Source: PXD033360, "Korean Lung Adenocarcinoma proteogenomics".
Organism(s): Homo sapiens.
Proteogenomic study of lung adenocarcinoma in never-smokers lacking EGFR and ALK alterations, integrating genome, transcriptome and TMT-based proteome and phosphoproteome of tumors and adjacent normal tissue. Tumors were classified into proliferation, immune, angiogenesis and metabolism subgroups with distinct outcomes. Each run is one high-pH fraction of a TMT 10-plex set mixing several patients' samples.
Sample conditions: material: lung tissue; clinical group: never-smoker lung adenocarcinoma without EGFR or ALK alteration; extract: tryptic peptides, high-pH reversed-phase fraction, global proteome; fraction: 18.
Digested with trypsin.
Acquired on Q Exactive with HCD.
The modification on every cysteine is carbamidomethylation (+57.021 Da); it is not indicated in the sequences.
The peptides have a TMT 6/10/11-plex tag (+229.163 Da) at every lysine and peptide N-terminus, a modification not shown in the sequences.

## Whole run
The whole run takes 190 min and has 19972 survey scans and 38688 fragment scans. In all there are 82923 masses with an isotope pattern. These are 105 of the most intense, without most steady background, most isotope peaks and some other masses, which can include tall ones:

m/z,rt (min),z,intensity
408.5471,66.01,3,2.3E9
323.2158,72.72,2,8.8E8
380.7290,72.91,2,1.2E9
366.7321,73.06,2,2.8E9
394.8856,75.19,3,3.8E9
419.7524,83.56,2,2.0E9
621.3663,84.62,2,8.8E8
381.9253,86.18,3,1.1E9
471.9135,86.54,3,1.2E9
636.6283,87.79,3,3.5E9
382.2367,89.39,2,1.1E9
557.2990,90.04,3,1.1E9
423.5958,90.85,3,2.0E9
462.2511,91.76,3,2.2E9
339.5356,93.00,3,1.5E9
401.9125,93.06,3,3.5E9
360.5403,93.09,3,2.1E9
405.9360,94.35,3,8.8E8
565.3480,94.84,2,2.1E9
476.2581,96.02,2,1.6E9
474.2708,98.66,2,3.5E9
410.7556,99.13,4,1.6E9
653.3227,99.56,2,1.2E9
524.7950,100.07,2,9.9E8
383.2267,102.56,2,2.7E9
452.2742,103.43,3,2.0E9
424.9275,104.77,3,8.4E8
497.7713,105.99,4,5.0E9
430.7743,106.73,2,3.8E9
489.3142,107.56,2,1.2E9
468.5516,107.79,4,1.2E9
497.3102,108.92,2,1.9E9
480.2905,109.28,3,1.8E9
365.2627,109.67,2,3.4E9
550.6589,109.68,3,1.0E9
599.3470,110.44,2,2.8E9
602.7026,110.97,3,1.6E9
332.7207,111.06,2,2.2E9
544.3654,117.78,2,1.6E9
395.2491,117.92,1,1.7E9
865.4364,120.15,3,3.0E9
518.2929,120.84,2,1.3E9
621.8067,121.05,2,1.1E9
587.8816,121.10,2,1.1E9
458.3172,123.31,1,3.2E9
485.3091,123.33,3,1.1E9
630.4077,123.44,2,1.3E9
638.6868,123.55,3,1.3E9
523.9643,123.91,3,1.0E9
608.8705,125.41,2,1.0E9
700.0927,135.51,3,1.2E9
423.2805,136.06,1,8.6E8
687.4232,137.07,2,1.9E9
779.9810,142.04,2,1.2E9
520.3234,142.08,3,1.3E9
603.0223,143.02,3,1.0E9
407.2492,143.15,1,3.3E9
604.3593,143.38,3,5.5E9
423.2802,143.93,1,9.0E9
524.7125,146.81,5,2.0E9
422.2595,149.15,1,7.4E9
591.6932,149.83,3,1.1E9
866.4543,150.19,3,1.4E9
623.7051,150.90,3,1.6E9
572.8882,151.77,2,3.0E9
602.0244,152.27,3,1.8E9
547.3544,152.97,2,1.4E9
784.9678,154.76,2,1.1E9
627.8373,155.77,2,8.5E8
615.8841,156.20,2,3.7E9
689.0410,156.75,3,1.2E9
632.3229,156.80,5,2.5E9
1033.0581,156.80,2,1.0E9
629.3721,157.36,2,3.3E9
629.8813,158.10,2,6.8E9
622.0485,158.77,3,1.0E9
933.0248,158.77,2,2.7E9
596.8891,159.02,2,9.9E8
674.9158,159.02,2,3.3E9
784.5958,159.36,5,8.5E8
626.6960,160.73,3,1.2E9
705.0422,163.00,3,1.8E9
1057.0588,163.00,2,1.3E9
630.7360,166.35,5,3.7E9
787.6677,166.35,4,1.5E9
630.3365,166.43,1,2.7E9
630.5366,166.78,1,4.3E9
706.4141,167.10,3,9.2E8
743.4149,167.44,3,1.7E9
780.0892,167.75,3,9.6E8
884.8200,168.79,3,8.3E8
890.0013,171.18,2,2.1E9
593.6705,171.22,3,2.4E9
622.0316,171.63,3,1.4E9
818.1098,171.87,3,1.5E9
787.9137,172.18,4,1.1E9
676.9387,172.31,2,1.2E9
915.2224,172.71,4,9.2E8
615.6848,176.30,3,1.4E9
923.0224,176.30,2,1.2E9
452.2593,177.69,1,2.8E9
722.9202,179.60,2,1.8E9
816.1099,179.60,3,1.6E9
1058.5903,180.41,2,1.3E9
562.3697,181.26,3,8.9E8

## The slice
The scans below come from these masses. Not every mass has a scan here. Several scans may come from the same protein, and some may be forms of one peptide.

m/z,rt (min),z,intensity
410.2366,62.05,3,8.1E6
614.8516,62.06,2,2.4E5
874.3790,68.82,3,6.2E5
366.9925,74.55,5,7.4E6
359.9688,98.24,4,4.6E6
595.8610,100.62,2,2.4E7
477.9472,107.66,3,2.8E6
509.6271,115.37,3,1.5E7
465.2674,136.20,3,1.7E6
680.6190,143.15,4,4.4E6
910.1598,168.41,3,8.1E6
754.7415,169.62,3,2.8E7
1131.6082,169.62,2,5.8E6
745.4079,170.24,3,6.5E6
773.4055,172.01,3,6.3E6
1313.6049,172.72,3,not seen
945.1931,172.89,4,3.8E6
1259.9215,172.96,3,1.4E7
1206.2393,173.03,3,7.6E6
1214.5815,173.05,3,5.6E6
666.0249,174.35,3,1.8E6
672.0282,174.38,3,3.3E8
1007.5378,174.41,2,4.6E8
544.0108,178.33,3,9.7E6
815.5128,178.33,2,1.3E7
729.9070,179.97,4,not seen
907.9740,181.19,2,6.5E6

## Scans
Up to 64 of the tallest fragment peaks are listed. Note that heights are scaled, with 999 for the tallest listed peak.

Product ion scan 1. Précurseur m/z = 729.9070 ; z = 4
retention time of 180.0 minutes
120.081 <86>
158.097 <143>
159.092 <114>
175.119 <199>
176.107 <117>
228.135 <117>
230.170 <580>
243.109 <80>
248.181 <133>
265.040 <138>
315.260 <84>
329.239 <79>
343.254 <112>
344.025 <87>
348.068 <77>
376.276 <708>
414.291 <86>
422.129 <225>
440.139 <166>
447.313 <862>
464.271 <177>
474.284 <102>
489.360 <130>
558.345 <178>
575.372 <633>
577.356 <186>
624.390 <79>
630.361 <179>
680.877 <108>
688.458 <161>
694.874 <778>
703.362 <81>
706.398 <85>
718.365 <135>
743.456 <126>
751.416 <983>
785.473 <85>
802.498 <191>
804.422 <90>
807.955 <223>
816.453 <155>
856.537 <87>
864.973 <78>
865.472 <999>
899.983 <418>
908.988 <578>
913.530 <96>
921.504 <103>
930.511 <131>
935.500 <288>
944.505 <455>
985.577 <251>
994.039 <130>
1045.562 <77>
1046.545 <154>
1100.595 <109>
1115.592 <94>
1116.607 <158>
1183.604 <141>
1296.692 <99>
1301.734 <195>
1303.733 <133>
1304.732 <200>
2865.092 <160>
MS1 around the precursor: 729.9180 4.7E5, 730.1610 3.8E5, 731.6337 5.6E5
Proposed sequence: VNVTLRESMELLDSAVQNLQAK
Reliability: probable, 90%
Peak assignments:
865.472	b13 2+
751.416	b11 2+
447.313	y2
694.874	b10 2+
376.276	y1
575.372	y3
230.170	cleaved tag
908.988	b14 2+
944.505	b15 2+
899.983	b14-H2O 2+
935.500	b15-H2O 2+
807.955	b12 2+
802.498	y5
558.345	y3-NH3
688.458	y4
994.039	b16 2+
228.135	int. VQ
913.530	y6-NH3
785.473	y5-NH3
243.109	int. QN
329.239	b1

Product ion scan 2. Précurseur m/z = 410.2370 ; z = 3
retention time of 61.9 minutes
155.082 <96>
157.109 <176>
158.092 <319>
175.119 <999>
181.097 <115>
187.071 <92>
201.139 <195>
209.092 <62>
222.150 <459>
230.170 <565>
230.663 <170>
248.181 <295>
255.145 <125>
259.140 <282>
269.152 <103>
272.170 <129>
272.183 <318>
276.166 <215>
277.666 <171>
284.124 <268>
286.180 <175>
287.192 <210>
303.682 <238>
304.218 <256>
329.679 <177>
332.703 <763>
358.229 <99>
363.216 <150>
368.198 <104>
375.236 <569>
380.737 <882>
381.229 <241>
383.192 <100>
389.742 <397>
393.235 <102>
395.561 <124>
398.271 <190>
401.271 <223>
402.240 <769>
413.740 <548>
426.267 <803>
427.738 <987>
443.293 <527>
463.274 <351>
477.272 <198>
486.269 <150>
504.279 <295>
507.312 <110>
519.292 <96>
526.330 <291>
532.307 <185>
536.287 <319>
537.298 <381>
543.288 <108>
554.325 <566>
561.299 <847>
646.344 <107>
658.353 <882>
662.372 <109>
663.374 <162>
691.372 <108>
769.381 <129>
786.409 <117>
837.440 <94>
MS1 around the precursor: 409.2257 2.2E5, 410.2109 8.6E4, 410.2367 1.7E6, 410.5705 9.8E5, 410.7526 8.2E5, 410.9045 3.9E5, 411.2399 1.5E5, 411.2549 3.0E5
Proposed sequence: GRQPGEVTR
Reliability: secure, 99%
Peak assignments:
175.119	y1
427.738	b6 2+
658.353	y6
561.299	y5
426.267	b2-NH3
375.236	y3
554.325	b3-NH3
230.170	cleaved tag
443.293	b2
222.150	b2 2+
158.092	y1-NH3
504.279	y4
259.140	y2-NH3
284.124	int. PGE
276.166	y2
287.192	b1
477.272	b7 2+
329.679	y6 2+
157.109	y1-H2O
286.180	b3 2+
277.666	b3-NH3 2+
363.216	b5 2+
486.269	y4-H2O
769.381	y7-NH3
786.409	y7
543.288	y5-H2O
383.192	int. PGEV
155.082	int. PG
837.440	b6-NH3
187.071	int. GE

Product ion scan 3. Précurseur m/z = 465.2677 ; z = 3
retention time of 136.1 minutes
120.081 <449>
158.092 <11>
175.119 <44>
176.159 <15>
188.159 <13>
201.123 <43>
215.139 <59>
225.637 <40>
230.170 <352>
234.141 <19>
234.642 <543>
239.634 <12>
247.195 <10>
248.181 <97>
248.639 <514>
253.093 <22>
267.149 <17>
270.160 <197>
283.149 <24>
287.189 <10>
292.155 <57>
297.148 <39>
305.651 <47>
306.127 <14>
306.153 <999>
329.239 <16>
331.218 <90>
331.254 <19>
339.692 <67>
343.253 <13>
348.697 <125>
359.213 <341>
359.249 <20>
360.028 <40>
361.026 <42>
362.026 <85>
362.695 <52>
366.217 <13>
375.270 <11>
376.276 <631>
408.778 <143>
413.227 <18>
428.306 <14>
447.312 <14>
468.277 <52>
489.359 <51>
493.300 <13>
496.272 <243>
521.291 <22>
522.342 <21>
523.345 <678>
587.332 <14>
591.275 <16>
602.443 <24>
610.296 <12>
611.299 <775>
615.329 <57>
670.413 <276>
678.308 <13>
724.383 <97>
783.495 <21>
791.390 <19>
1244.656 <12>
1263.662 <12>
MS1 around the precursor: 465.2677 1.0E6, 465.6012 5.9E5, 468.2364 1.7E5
Proposed sequence: EHDLFFK
Reliability: secure, 99%
Peak assignments:
306.153	b3 2+
611.299	b3
523.345	y2
376.276	y1
248.639	b2 2+
120.081	imm F
230.170	cleaved tag
359.213	b1
670.413	y3
496.272	b2
724.383	b4
331.218	a1
362.695	b4 2+
468.277	a2
297.148	b3-H2O 2+
253.093	int. HD
783.495	y4
359.249	y1-NH3
239.634	b2-H2O 2+

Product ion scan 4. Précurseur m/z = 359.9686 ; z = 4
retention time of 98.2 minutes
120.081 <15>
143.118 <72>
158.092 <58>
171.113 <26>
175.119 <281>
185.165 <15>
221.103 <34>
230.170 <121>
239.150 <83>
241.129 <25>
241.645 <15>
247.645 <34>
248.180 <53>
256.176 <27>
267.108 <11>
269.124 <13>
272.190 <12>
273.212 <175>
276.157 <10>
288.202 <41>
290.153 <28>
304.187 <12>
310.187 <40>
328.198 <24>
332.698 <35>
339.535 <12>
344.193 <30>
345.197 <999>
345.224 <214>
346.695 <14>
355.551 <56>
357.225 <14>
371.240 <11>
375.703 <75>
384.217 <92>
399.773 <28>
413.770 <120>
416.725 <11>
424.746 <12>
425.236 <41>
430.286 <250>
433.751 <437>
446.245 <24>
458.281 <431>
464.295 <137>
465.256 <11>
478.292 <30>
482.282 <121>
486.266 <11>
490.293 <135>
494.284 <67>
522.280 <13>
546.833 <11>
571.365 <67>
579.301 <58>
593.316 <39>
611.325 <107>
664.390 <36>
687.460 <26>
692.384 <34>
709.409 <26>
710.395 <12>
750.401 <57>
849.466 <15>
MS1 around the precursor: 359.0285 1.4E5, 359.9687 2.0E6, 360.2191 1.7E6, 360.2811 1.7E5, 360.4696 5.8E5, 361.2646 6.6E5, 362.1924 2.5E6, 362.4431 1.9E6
Proposed sequence: DLIVREHGIR
Reliability: secure, 99%
Peak assignments:
345.197	b1
433.751	y7 2+
458.281	b2
175.119	y1
430.286	a2
345.224	y3
490.293	y8 2+
482.282	y4
230.170	cleaved tag
413.770	b5 2+
611.325	y5
384.217	y6 2+
375.703	y6-NH3 2+
143.118	int. GI-CO
571.365	b3
158.092	y1-NH3
750.401	y6-NH3
288.202	y2
425.236	y7-NH3 2+
593.316	y5-H2O
478.292	b6 2+
256.176	int. VR
171.113	int. GI
328.198	y3-NH3
241.645	y4 2+
849.466	y7-NH3
522.280	int. VREH
424.746	y7-H2O 2+
465.256	y4-NH3
267.108	int. EH
546.833	y9 2+

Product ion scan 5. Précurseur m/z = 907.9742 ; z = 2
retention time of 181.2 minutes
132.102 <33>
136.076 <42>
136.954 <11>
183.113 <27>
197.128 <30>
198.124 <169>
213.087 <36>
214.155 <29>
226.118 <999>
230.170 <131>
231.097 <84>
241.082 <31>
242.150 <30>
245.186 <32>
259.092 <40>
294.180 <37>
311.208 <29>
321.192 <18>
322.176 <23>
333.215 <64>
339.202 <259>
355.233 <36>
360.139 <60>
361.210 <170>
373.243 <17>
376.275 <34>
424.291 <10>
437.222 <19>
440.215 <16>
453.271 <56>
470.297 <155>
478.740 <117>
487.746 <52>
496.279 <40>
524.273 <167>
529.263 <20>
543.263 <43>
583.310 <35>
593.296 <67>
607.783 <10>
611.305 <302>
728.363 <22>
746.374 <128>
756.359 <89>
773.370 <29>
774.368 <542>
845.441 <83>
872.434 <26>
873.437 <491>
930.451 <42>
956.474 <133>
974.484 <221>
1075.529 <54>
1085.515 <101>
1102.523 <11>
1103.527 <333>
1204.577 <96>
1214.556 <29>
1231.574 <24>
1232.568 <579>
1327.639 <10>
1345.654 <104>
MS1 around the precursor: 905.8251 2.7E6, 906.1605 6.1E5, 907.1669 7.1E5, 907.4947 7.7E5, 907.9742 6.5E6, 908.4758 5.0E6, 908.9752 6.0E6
Proposed sequence: MYSYVTEELPQLI
Reliability: secure, 99%
Peak assignments:
226.118	int. PQ
1232.568	b8
774.368	b4
873.437	b5
1103.527	b7
611.305	b3
339.202	int. LPQ
974.484	b6
361.210	b1
198.124	int. PQ-CO
524.273	b2
470.297	y4
956.474	b6-H2O
230.170	cleaved tag
746.374	a4
1345.654	b9
1085.515	b7-H2O
1204.577	a8
756.359	b4-H2O
231.097	int. TE
845.441	a5
593.296	b3-H2O
333.215	a1
360.139	int. TEE
453.271	y4-NH3
1075.529	a7
136.076	imm Y
259.092	int. EE
496.279	a2
213.087	int. TE-H2O
355.233	y3-H2O
583.310	a3
132.102	y1
245.186	y2
241.082	int. EE-H2O
242.150	int. QL
214.155	int. QL-CO
1214.556	b8-H2O
373.243	y3
1327.639	b9-H2O

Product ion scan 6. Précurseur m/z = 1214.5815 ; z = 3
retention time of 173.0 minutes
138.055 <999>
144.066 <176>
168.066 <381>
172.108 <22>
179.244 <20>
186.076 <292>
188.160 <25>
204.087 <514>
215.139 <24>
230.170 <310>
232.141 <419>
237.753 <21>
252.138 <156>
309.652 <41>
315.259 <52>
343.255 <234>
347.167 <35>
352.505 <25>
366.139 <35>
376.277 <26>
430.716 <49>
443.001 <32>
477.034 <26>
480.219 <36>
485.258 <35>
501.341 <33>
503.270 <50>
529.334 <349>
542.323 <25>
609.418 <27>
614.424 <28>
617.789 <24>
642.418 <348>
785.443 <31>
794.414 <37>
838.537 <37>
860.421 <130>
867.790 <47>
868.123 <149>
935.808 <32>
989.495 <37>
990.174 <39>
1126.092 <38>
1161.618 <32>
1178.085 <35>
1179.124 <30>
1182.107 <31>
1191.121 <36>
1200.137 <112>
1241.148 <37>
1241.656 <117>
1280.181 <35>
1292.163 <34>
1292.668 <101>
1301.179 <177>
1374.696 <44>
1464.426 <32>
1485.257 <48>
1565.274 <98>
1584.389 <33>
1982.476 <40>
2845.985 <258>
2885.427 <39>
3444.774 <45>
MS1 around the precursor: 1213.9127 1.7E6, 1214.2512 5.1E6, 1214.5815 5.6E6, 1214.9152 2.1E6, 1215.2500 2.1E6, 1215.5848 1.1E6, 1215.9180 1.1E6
Proposed sequence: LWLPVNLTWADLEDRDGR, glycosylated (about 1241 Da of glycan, composition uncertain), taking the precursor as the M+2 isotope peak
Reliability: probable, 90%
Peak assignments:
138.055	ox HexNAc fragment
204.087	ox HexNAc
232.141	y2
168.066	ox HexNAc-2H2O
529.334	b2
642.418	b3
230.170	cleaved tag
186.076	ox HexNAc-H2O
343.255	b1
1301.179	Y1 2+
144.066	ox HexNAc fragment
252.138	y4 2+
860.421	y7
315.259	a1
503.270	y4
430.716	y7 2+
867.790	Y1 3+
309.652	y5 2+
989.495	Y3 3+
838.537	b5
347.167	y3
485.258	y4-H2O
366.139	ox HexHexNAc
501.341	a2
614.424	a3
215.139	int. LT

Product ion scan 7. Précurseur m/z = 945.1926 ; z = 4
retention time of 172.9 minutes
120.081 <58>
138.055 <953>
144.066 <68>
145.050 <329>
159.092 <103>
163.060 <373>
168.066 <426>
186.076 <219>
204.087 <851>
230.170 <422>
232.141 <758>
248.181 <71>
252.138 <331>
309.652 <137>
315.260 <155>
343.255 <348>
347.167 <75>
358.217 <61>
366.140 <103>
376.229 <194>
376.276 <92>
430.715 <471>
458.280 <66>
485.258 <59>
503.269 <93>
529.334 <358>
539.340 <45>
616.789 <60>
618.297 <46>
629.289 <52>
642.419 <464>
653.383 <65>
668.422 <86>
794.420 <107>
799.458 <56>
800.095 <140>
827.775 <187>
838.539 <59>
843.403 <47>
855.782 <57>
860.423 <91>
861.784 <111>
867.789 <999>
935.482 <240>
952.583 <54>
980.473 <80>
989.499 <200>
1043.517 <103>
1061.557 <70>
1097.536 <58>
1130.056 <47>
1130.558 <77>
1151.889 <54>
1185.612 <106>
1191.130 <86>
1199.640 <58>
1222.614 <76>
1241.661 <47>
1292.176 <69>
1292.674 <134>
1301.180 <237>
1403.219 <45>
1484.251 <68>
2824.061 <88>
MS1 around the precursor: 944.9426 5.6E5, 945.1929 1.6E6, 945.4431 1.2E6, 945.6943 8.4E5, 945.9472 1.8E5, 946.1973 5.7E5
Proposed sequence: LWLPVN(+1378.48)LTWADLEDRDGR at M+1
Reliability: probable, 90%
Peak assignments:
867.789	Y1 3+
138.055	ox HexNAc fragment
204.087	ox HexNAc
232.141	y2
430.715	y7 2+
642.419	b3
168.066	ox HexNAc-2H2O
230.170	cleaved tag
529.334	b2
343.255	b1
252.138	y4 2+
935.482	y16 2+
1301.180	Y1 2+
186.076	ox HexNAc-H2O
989.499	Y3 3+
315.260	a1
800.095	Y0 3+
309.652	y5 2+
159.092	imm W
1043.517	Y4 3+
366.140	ox HexHexNAc
503.269	y4
860.423	y7
347.167	y3
144.066	ox HexNAc fragment
616.789	y10 2+
485.258	y4-H2O
838.539	b5
1199.640	Y0 2+
1097.536	Y5 3+
952.583	b6
843.403	y7-NH3
618.297	y5

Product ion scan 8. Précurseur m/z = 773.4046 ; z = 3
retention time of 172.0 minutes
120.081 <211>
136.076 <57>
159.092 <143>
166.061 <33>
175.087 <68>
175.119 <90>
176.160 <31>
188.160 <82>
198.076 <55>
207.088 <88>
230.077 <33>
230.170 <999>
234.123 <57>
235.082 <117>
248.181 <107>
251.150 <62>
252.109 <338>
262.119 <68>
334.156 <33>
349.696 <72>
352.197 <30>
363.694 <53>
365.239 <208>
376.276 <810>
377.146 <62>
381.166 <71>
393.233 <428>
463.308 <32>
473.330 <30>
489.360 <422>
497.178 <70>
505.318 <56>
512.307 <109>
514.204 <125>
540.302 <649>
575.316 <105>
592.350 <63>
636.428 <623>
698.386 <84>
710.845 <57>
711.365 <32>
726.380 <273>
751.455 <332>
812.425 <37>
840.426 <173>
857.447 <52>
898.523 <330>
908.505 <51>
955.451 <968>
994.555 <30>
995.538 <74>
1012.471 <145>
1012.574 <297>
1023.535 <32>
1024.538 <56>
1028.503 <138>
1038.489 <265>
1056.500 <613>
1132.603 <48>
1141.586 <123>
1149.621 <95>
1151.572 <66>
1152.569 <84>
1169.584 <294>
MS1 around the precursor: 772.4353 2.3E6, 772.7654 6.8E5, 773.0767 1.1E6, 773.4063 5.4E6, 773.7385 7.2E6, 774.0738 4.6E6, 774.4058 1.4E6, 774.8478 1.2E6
Proposed sequence: YFWNDTIHNFDFLK
Reliability: secure, 99%
Peak assignments:
230.170	cleaved tag
955.451	b5
376.276	y1
540.302	b2
636.428	y3
1056.500	b6
393.233	b1
489.360	y2
252.109	int. HN
751.455	y4
898.523	y5
1012.574	y6
1169.584	b7
726.380	b3
1038.489	b6-H2O
120.081	imm F
365.239	a1
840.426	b4
159.092	imm W
1028.503	a6
514.204	int. HNFD
1141.586	a7
512.307	a2
575.316	y7 2+
1149.621	y7
698.386	a3
1152.569	b7-H2O iso1
995.538	y6-NH3
262.119	int. NF
1151.572	b7-H2O
377.146	int. NFD
251.150	int. IH
136.076	imm Y
234.123	int. NF-CO
710.845	b9 2+
1132.603	y7-NH3
812.425	a4
230.077	int. ND
334.156	int. FW
352.197	int. TIH
994.555	y6-H2O

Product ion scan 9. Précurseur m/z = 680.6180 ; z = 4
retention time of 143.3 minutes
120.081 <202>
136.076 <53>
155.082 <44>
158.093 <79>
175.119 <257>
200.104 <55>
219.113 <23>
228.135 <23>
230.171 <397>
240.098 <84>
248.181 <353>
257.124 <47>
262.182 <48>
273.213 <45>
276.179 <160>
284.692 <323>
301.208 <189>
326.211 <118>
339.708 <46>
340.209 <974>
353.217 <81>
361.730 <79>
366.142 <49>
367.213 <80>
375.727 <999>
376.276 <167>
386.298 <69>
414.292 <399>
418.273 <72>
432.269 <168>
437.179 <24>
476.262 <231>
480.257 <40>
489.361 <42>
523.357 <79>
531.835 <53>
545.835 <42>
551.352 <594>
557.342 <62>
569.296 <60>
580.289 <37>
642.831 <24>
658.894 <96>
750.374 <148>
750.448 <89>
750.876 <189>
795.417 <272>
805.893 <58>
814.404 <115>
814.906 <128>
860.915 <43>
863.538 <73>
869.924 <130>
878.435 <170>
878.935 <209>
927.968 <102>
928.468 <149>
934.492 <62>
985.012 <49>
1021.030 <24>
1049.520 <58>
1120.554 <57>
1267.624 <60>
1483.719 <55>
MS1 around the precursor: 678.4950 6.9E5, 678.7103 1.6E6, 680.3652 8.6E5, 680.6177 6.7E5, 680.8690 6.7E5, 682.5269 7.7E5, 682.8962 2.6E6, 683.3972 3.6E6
Proposed sequence: AIHQALVQQGSAFADRPAFASFR at M+2
Reliability: secure, 99%
Peak assignments:
375.727	b5 2+
340.209	b4 2+
551.352	b3
414.292	b2
230.171	cleaved tag
795.417	y7
175.119	y1
476.262	y8 2+
878.935	y16 2+ iso1
120.081	imm F
750.876	y14 2+ iso1
301.208	b1
878.435	y16 2+
432.269	b6 2+
276.179	b3 2+
928.468	y17 2+ iso1
750.374	y14 2+
869.924	y16-NH3 2+
814.906	y15 2+ iso1
814.404	y15 2+
927.968	y17 2+
750.448	b5
367.213	b5-NH3 2+
158.093	y1-NH3
523.357	a3
863.538	b6
386.298	a2
934.492	y8-NH3
569.296	y10 2+
1267.624	y11-NH3
1049.520	y9-NH3
805.893	y15-NH3 2+
1120.554	y10-NH3
200.104	int. QA
257.124	int. QQ
273.213	a1
545.835	b8 2+
480.257	y4
642.831	y11 2+
219.113	int. AF
228.135	int. VQ

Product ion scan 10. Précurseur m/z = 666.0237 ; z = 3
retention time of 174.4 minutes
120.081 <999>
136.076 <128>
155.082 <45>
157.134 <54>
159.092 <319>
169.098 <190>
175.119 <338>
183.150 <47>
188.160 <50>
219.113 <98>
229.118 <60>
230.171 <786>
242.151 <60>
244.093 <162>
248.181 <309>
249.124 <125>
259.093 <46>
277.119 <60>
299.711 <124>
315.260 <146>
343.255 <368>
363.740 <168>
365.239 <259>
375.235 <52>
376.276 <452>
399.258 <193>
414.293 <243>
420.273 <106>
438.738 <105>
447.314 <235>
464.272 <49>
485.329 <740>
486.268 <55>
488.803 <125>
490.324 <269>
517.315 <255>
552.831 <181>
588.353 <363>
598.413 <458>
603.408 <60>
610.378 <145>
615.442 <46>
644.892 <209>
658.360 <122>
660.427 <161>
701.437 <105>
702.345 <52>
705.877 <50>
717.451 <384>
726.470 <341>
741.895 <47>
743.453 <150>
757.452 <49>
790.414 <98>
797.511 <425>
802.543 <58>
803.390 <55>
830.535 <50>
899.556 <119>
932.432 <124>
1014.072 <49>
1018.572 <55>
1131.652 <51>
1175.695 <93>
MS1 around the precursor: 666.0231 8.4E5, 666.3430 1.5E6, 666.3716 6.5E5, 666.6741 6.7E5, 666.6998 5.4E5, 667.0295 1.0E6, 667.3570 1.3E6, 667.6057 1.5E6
Proposed sequence: LFIGGLSFETTDE(-18.01)SLR
Reliability: uncertain, 50%
Alternative assignments: LFIGGLSFETTD(-18.01)ESLR, outside chance, 30%; something else, outside chance, 20%
The doubt is over which residue is modified.
Peak assignments under the best match:
120.081	imm F
230.171	cleaved tag
717.451	b5
343.255	b1
175.119	y1
490.324	b2
660.427	b4
315.260	a1
932.432	y8
899.556	b7-H2O
603.408	b3
802.543	a6
803.390	y7
486.268	y4
702.345	y6
375.235	y3
830.535	b6

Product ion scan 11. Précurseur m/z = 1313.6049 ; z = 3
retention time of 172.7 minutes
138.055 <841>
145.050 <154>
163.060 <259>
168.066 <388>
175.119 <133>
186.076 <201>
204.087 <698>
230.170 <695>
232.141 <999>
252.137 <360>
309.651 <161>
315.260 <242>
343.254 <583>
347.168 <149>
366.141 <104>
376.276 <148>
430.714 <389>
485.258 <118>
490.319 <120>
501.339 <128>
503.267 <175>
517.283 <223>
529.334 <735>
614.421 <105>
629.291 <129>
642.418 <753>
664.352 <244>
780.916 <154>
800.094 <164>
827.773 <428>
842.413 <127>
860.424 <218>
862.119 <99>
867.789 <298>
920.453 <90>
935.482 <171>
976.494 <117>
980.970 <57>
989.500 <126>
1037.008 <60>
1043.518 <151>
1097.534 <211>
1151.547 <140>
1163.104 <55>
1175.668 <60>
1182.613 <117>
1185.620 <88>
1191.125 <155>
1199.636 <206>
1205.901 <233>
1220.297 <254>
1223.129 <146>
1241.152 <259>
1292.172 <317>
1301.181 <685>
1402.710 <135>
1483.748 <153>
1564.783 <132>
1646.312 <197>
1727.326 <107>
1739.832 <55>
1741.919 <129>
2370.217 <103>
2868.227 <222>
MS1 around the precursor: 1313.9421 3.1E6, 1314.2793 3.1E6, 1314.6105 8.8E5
Proposed sequence: LWLPVN(+1540.53)LTWADLEDRDGR
Reliability: probable, 90%
Peak assignments:
232.141	y2
138.055	ox HexNAc fragment
642.418	b3
529.334	b2
204.087	ox HexNAc
230.170	cleaved tag
1301.181	Y1 2+
343.254	b1
430.714	y7 2+
168.066	ox HexNAc-2H2O
252.137	y4 2+
867.789	Y1 3+
315.260	a1
860.424	y7
1097.534	Y5 3+
1199.636	Y0 2+
186.076	ox HexNAc-H2O
503.267	y4
935.482	y16 2+
800.094	Y0 3+
309.651	y5 2+
1483.748	Y3 2+
1043.518	Y4 3+
347.168	y3
1402.710	Y2 2+
175.119	y1
1564.783	Y4 2+
501.339	a2
842.413	y7-H2O
989.500	Y3 3+
485.258	y4-H2O
614.421	a3
366.141	ox HexHexNAc
1739.832	y15-NH3

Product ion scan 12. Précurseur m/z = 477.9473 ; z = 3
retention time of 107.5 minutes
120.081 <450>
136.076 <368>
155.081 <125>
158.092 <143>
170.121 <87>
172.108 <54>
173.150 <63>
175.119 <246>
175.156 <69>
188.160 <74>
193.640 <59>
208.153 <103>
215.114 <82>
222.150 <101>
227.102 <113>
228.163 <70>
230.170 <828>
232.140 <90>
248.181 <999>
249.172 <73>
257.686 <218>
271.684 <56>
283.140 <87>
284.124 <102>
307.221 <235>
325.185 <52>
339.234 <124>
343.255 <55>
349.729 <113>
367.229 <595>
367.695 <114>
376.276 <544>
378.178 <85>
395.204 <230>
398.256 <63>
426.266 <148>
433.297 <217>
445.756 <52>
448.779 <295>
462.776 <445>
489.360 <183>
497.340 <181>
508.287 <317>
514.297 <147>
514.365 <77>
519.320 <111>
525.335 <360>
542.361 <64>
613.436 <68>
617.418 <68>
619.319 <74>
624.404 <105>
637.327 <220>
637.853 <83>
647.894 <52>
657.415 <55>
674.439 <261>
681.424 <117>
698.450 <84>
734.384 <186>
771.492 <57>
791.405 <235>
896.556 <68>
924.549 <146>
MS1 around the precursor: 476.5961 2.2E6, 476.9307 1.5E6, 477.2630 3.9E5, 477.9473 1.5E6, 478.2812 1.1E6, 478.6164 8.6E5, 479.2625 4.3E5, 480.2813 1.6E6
Proposed sequence: RGVVGPELYGR
Reliability: secure, 99%
Peak assignments:
230.170	cleaved tag
462.776	b7 2+
136.076	imm Y
525.335	b3-NH3
508.287	y4
175.119	y1
791.405	y7
395.204	y3
637.327	y5
734.384	y6
426.266	b2-NH3
924.549	b7
158.092	y1-NH3
681.424	b5-NH3
367.695	y6 2+
349.729	b5 2+
519.320	b8 2+
624.404	b4-NH3
284.124	int. GPE
222.150	b2 2+
232.140	y2
378.178	y3-NH3
698.450	b5
215.114	y2-NH3
514.365	a3
619.319	y5-H2O
896.556	a7
542.361	b3
398.256	b6 2+
193.640	b1 2+
271.684	b3 2+

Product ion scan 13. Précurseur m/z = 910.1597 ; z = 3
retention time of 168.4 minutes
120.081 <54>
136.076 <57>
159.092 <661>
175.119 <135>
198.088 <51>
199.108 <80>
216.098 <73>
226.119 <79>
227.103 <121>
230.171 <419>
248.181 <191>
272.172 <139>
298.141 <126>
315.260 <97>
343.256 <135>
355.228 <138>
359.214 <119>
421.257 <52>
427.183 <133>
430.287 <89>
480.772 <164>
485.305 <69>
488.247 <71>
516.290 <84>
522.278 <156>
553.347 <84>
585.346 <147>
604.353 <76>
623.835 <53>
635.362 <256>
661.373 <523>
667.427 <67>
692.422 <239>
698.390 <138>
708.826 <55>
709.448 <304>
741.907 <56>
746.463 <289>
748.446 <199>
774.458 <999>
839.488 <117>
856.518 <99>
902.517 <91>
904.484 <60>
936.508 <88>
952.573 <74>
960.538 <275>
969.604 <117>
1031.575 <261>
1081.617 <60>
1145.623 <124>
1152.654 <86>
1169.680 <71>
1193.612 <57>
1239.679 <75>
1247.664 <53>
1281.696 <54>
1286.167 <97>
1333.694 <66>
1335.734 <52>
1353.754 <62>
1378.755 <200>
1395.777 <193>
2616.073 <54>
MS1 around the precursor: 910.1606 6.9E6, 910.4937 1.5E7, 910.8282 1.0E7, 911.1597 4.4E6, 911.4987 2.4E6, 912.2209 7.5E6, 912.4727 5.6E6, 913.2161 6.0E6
Proposed sequence: LSSSGIWANTSPEAELFPALRPR
Reliability: secure, 99%
Peak assignments:
774.458	b6
159.092	imm W
661.373	b5
230.171	cleaved tag
709.448	y6
746.463	a6
960.538	b7
1031.575	b8
692.422	y6-NH3
1378.755	y12-NH3
1395.777	y12
585.346	y10 2+
272.172	y2
698.390	y12 2+
355.228	y6 2+
343.256	b1
175.119	y1
427.183	int. PEAE
298.141	int. PEA
1145.623	b9
227.103	int. PE
839.488	y7-NH3
969.604	y8
856.518	y7
315.260	a1
430.287	b2
1152.654	y10-NH3
199.108	int. PE-CO
604.353	b4
952.573	y8-NH3
216.098	int. NT
1169.680	y10
485.305	y8 2+
1333.694	b11
1081.617	y9-NH3
904.484	parent-NH3 3+
1193.612	y22 2+
741.907	y13 2+
1281.696	y11-NH3
120.081	imm F
198.088	int. NT-H2O

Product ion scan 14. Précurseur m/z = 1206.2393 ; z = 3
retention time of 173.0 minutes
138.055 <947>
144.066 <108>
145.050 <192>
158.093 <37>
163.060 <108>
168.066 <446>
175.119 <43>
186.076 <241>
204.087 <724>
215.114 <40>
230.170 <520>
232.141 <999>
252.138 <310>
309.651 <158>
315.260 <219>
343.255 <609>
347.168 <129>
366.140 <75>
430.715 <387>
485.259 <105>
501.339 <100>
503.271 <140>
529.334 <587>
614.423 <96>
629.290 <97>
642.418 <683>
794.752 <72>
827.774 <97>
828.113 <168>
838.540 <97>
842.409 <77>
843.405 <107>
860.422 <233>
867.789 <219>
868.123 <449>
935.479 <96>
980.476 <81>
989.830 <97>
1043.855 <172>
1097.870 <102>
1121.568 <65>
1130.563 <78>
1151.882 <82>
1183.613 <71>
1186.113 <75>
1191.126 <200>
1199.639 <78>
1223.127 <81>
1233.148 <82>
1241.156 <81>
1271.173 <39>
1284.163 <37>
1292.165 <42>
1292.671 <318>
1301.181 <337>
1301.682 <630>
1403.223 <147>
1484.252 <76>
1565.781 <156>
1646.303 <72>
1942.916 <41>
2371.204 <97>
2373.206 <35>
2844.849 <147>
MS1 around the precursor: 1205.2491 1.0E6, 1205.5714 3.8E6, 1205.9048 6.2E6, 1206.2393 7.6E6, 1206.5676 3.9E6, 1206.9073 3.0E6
Proposed sequence: LWLPVN(+1216.42)LTWADLEDRDGR at M+2
Reliability: probable, 90%
Peak assignments:
232.141	y2
138.055	ox HexNAc fragment
204.087	ox HexNAc
642.418	b3
1301.682	Y1 2+ iso1
343.255	b1
529.334	b2
230.170	cleaved tag
868.123	Y1 3+ iso1
168.066	ox HexNAc-2H2O
430.715	y7 2+
1301.181	Y1 2+
252.138	y4 2+
186.076	ox HexNAc-H2O
860.422	y7
315.260	a1
867.789	Y1 3+
309.651	y5 2+
503.271	y4
347.168	y3
144.066	ox HexNAc fragment
843.405	y7-H2O iso1
485.259	y4-H2O
501.339	a2
838.540	b5
614.423	a3
935.479	y16 2+
1199.639	Y0 2+
842.409	y7-H2O
366.140	ox HexHexNAc
175.119	y1
215.114	y2-NH3
158.093	y1-NH3

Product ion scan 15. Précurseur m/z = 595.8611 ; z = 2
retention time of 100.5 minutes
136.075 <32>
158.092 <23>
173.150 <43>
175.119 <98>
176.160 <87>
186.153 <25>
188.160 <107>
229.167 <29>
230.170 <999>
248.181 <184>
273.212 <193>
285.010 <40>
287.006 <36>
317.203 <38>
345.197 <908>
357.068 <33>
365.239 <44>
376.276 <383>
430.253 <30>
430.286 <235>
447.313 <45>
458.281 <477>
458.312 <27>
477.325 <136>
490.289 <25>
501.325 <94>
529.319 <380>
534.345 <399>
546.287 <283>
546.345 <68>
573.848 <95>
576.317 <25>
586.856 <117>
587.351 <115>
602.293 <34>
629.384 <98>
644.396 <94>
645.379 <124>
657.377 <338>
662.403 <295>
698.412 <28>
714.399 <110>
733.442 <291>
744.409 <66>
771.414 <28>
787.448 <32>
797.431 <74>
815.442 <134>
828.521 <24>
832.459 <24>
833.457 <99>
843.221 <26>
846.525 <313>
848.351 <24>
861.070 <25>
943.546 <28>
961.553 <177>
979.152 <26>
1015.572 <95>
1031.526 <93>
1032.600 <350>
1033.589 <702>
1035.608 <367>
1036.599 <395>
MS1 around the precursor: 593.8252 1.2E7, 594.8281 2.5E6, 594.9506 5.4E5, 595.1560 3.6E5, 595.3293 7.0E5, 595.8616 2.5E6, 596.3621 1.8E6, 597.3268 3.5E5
Proposed sequence: DLAQGTK
Reliability: probable, 95%
Peak assignments:
230.170	cleaved tag
345.197	b1
458.281	b2
534.345	y3
376.276	y1
529.319	b3
657.377	b4
846.525	y6
662.403	y4
733.442	y5
430.286	a2
477.325	y2
815.442	b6
645.379	y4-NH3
586.856	parent-H2O 2+
587.351	parent-NH3 2+
714.399	b5
629.384	a4
501.325	a3
644.396	y4-H2O
797.431	b6-H2O
317.203	a1
787.448	a6
828.521	y6-H2O

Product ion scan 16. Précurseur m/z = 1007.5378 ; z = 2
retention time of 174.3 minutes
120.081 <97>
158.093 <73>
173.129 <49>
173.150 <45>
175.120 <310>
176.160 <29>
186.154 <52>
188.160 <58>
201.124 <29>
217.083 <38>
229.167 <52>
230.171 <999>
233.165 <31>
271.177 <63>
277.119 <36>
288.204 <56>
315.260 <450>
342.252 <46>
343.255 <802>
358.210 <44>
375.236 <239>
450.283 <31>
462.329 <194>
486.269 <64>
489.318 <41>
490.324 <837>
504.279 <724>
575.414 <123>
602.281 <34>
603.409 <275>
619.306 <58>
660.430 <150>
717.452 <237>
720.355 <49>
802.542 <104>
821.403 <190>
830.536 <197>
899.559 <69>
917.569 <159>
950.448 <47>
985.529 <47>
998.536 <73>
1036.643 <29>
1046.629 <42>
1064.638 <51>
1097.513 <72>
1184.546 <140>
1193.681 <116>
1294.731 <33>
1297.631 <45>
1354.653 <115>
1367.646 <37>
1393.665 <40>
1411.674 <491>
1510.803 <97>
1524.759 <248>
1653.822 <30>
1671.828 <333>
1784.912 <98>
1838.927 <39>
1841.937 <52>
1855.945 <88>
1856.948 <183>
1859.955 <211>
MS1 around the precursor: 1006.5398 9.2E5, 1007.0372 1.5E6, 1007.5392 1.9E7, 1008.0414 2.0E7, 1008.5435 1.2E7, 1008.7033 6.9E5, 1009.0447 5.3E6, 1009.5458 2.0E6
Proposed sequence: LFIGGLSFETTDESLR
Reliability: secure, 99%
Peak assignments:
230.171	cleaved tag
490.324	b2
343.255	b1
504.279	y4
1411.674	y13
315.260	a1
1671.828	y15
175.120	y1
603.409	b3
1524.759	y14
375.236	y3
717.452	b5
830.536	b6
462.329	a2
821.403	y7
917.569	b7
660.430	b4
1184.546	y10
575.414	a3
1193.681	b9
1354.653	y12
802.542	a6
1510.803	b12
120.081	imm F
158.093	y1-NH3
998.536	parent-H2O 2+
1097.513	y9
899.559	b7-H2O
486.269	y4-H2O
271.177	y2-NH3
619.306	y5
288.204	y2
1064.638	b8
720.355	y6
173.129	int. LS-CO
950.448	y8
1297.631	y11
358.210	y3-NH3
1046.629	b8-H2O
1393.665	y13-H2O
217.083	int. TD
277.119	int. FE
602.281	y5-NH3
1294.731	b10
1653.822	y15-H2O
1036.643	a8
201.124	int. LS

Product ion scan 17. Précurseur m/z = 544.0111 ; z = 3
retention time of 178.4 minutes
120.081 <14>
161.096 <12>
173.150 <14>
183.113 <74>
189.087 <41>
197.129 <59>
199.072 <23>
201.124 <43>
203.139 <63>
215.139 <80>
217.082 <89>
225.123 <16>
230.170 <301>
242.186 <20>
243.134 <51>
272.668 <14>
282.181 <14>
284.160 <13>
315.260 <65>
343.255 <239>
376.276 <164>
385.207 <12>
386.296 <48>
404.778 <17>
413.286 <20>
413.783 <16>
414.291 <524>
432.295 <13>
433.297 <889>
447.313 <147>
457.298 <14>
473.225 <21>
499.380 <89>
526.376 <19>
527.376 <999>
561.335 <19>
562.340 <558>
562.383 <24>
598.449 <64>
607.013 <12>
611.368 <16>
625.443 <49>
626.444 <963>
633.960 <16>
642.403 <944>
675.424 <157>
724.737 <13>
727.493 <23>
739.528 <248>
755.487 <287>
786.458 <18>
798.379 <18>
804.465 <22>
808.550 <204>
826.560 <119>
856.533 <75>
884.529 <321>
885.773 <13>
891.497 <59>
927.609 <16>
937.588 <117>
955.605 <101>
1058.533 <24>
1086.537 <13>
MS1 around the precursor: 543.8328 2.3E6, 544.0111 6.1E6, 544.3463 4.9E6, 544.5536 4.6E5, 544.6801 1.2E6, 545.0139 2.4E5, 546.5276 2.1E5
Proposed sequence: LALVISELEGK
Reliability: secure, 99%
Peak assignments:
527.376	b3
626.444	b4
433.297	y2
562.340	y3
414.291	b2
230.170	cleaved tag
739.528	b5
343.255	b1
808.550	b6-H2O
376.276	y1
675.424	y4
826.560	b6
937.588	b7-H2O
955.605	b7
217.082	int. SE
499.380	a3
215.139	int. EL-CO
183.113	int. IS-H2O
315.260	a1
598.449	a4
891.497	y6
243.134	int. EL
386.296	a2
201.124	int. IS
189.087	int. SE-CO
199.072	int. SE-H2O
804.465	y5
786.458	y5-H2O
927.609	a7
225.123	int. EL-H2O
272.668	y3-H2O 2+

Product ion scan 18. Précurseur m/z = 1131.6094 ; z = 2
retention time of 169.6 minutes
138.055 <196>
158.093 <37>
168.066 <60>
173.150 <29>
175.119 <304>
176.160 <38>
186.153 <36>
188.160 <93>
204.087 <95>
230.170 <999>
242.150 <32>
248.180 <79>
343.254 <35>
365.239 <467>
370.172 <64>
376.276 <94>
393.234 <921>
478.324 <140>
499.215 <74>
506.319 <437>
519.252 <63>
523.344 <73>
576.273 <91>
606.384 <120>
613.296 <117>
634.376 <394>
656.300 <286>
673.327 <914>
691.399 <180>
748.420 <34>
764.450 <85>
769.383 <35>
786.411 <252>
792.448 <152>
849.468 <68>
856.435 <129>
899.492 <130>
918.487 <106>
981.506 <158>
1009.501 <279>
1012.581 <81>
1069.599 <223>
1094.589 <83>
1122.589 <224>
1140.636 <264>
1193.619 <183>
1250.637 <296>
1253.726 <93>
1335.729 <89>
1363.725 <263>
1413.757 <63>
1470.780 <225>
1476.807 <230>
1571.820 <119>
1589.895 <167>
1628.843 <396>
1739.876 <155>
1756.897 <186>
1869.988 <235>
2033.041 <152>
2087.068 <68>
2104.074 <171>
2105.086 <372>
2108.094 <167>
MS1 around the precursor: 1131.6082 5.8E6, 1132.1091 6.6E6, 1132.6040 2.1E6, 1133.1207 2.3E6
Proposed sequence: YLQGTGCIAGLLLPGSQER
Reliability: secure, 99%
Peak assignments:
230.170	cleaved tag
393.234	b1
673.327	y6
365.239	a1
506.319	b2
1628.843	y16
634.376	b3
175.119	y1
1250.637	b10
656.300	y6-NH3
1009.501	b7
1140.636	y11
1363.725	b11
786.411	y7
1869.988	y18
1476.807	b12
1470.780	y14
1122.589	b8
1069.599	y10
1756.897	y17
1193.619	b9
691.399	b4
1589.895	b13
981.506	a7
1739.876	y17-NH3
792.448	b5
478.324	a2
899.492	y8
606.384	a3
1571.820	y15
1253.726	y12
576.273	y5
1335.729	a11
764.450	a5
1094.589	a8
1012.581	y9
499.215	int. PGSQE
849.468	b6
370.172	int. PGSQ
519.252	y4
1413.757	y13
158.093	y1-NH3
769.383	y7-NH3
242.150	int. LQ

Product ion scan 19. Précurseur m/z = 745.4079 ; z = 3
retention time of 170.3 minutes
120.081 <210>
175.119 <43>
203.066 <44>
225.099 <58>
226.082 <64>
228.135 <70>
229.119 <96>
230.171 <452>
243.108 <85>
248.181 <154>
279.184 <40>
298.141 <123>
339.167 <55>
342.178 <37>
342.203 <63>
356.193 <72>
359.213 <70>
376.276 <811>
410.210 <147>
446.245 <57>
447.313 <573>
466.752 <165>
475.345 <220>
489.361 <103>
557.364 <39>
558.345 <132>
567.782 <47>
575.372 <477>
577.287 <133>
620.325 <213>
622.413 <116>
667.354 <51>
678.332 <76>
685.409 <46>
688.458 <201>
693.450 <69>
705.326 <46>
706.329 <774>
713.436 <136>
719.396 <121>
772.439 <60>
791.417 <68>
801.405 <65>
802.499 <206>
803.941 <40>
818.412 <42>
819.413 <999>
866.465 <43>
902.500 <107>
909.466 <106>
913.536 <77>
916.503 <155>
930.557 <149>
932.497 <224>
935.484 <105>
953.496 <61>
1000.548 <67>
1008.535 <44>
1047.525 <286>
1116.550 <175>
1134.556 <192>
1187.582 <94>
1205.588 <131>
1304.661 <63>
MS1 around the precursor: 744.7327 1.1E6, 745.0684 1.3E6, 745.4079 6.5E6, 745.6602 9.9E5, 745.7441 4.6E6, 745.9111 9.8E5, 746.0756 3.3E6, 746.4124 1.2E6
Compared with scan 1, this peptide measures about 682.40 Da lighter. The peaks in common include that scan's y1, y2, y3, y4 and y5.
Proposed sequence: ESMELLDSAVQNLQAK
Reliability: secure, 99%
Peak assignments:
819.413	b5
376.276	y1
706.329	b4
447.313	y2
575.372	y3
230.171	cleaved tag
1047.525	b7
932.497	b6
802.499	y5
688.458	y4
1134.556	b8
1116.550	b8-H2O
930.557	y6
577.287	b3
558.345	y3-NH3
1205.588	b9
229.119	int. LD
1187.582	b9-H2O
243.108	int. QN
913.536	y6-NH3
678.332	a4
356.193	int. QNL
359.213	b1
228.135	int. VQ
791.417	a5
801.405	b5-H2O
342.203	int. LLD
1304.661	b10
446.245	b2
203.066	int. DS
557.364	y3-H2O
342.178	int. VQN

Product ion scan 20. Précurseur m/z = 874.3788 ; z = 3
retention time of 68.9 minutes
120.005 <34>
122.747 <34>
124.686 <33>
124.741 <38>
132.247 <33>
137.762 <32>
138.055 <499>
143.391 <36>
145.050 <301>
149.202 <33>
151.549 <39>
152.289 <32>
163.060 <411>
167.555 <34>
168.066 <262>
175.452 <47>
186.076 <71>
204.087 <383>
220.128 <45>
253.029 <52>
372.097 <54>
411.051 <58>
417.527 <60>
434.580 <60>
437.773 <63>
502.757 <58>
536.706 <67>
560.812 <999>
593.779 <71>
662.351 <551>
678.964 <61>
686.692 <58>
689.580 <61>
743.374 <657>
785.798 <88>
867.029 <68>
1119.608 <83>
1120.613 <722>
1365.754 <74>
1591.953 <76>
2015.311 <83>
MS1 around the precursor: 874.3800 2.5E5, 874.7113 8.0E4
Proposed sequence: no reliable match

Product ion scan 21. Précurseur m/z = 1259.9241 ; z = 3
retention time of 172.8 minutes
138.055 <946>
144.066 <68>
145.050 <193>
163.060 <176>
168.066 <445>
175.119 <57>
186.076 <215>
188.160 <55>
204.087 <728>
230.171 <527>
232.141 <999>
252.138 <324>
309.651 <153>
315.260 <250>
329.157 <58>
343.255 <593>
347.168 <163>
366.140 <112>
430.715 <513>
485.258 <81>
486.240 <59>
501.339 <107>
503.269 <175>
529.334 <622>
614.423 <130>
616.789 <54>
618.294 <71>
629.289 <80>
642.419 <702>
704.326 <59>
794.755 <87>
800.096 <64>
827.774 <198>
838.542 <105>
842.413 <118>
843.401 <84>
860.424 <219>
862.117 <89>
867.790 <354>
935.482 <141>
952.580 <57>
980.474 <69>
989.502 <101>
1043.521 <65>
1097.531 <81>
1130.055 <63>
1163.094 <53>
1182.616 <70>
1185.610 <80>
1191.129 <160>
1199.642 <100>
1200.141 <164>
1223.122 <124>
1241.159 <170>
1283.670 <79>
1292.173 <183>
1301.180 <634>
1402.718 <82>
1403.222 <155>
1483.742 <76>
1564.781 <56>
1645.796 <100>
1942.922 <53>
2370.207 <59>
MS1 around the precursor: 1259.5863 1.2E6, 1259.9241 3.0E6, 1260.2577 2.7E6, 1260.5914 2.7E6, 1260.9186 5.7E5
Proposed sequence: LWLPVN(+1378.48)LTWADLEDRDGR at M+1
Reliability: probable, 90%
Peak assignments:
232.141	y2
138.055	ox HexNAc fragment
204.087	ox HexNAc
642.419	b3
1301.180	Y1 2+
529.334	b2
343.255	b1
230.171	cleaved tag
430.715	y7 2+
168.066	ox HexNAc-2H2O
867.790	Y1 3+
252.138	y4 2+
315.260	a1
860.424	y7
186.076	ox HexNAc-H2O
503.269	y4
1200.141	Y0 2+ iso1
347.168	y3
1403.222	Y2 2+ iso1
309.651	y5 2+
935.482	y16 2+
614.423	a3
842.413	y7-H2O
366.140	ox HexHexNAc
501.339	a2
838.542	b5
989.502	Y3 3+
1645.796	Y5 2+
1199.642	Y0 2+
843.401	y7-NH3
1402.718	Y2 2+
1097.531	Y5 3+
485.258	y4-H2O
1483.742	Y3 2+
618.294	y5
144.066	ox HexNAc fragment
1043.521	Y4 3+
800.096	Y0 3+
486.240	y4-NH3
329.157	y3-H2O
175.119	y1
952.580	b6
1564.781	Y4 2+
616.789	y10 2+

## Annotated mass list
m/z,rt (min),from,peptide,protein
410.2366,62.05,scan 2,GRQPGEVTR,TRIM26
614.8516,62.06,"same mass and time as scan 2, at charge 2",GRQPGEVTR,TRIM26
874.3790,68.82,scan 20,unknown,-
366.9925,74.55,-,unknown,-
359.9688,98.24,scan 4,DLIVREHGIR,EPPK1
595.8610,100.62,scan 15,DLAQGTK,EPPK1 (or a close relative)
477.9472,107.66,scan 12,RGVVGPELYGR,EPPK1
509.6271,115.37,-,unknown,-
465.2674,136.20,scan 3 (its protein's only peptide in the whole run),EHDLFFK,ATP11B (rests on one peptide)
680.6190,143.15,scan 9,AIHQALVQQGSAFADRPAFASFR at M+2,CYP1B1
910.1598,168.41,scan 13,LSSSGIWANTSPEAELFPALRPR,TRIM26
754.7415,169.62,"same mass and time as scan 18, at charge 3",YLQGTGCIAGLLLPGSQER,EPPK1
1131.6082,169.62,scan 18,YLQGTGCIAGLLLPGSQER,EPPK1
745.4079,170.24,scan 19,ESMELLDSAVQNLQAK,CYP1B1
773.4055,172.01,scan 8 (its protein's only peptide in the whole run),YFWNDTIHNFDFLK,ATP13A3 (rests on one peptide)
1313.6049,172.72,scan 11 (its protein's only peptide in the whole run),LWLPVN(+1540.53)LTWADLEDRDGR,CERS2 (rests on one peptide)
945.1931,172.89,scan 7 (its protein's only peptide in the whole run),LWLPVN(+1378.48)LTWADLEDRDGR at M+1,CERS2 (rests on one peptide)
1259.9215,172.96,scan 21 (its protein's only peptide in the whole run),LWLPVN(+1378.48)LTWADLEDRDGR at M+1,CERS2 (rests on one peptide)
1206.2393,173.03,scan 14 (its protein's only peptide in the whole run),LWLPVN(+1216.42)LTWADLEDRDGR at M+2,CERS2 (rests on one peptide)
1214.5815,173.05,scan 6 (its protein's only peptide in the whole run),"LWLPVNLTWADLEDRDGR carrying about 1241 Da of N-glycan of unsettled composition, taking the precursor as the M+2 isotope peak",CERS2 (rests on one peptide)
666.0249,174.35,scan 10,LFIGGLSFETTDE(-18.01)SLR (uncertain),"HNRNPA1 (or a close relative), if the peptide is right"
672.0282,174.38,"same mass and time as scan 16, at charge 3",LFIGGLSFETTDESLR,HNRNPA1 (or a close relative)
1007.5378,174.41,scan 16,LFIGGLSFETTDESLR,HNRNPA1 (or a close relative)
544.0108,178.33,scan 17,LALVISELEGK,TRIM26
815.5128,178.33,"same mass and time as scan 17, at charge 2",LALVISELEGK,TRIM26
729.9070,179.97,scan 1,VNVTLRESMELLDSAVQNLQAK,CYP1B1
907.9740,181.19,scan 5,MYSYVTEELPQLI,ESD

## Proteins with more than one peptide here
- Scans 1, 9 and 19: 3 peptides of Cytochrome P450 1B1 (CYP1B1, Q16678). These scans cover residues 102-124 and 518-539 of its 543 residues.
- Scans 2, 13 and 17: 3 peptides of Tripartite motif-containing protein 26 (TRIM26, Q12899). These scans cover residues 86-94, 235-245 and 465-487 of its 539 residues.
- Scans 4, 12, 15 and 18: 4 peptides of Epiplakin (EPPK1, P58107). These scans cover residues 605-623, 990-1000, 1670-1679 and 2735-2741 of its 5088 residues. 1 of the peptides could also come from a close relative.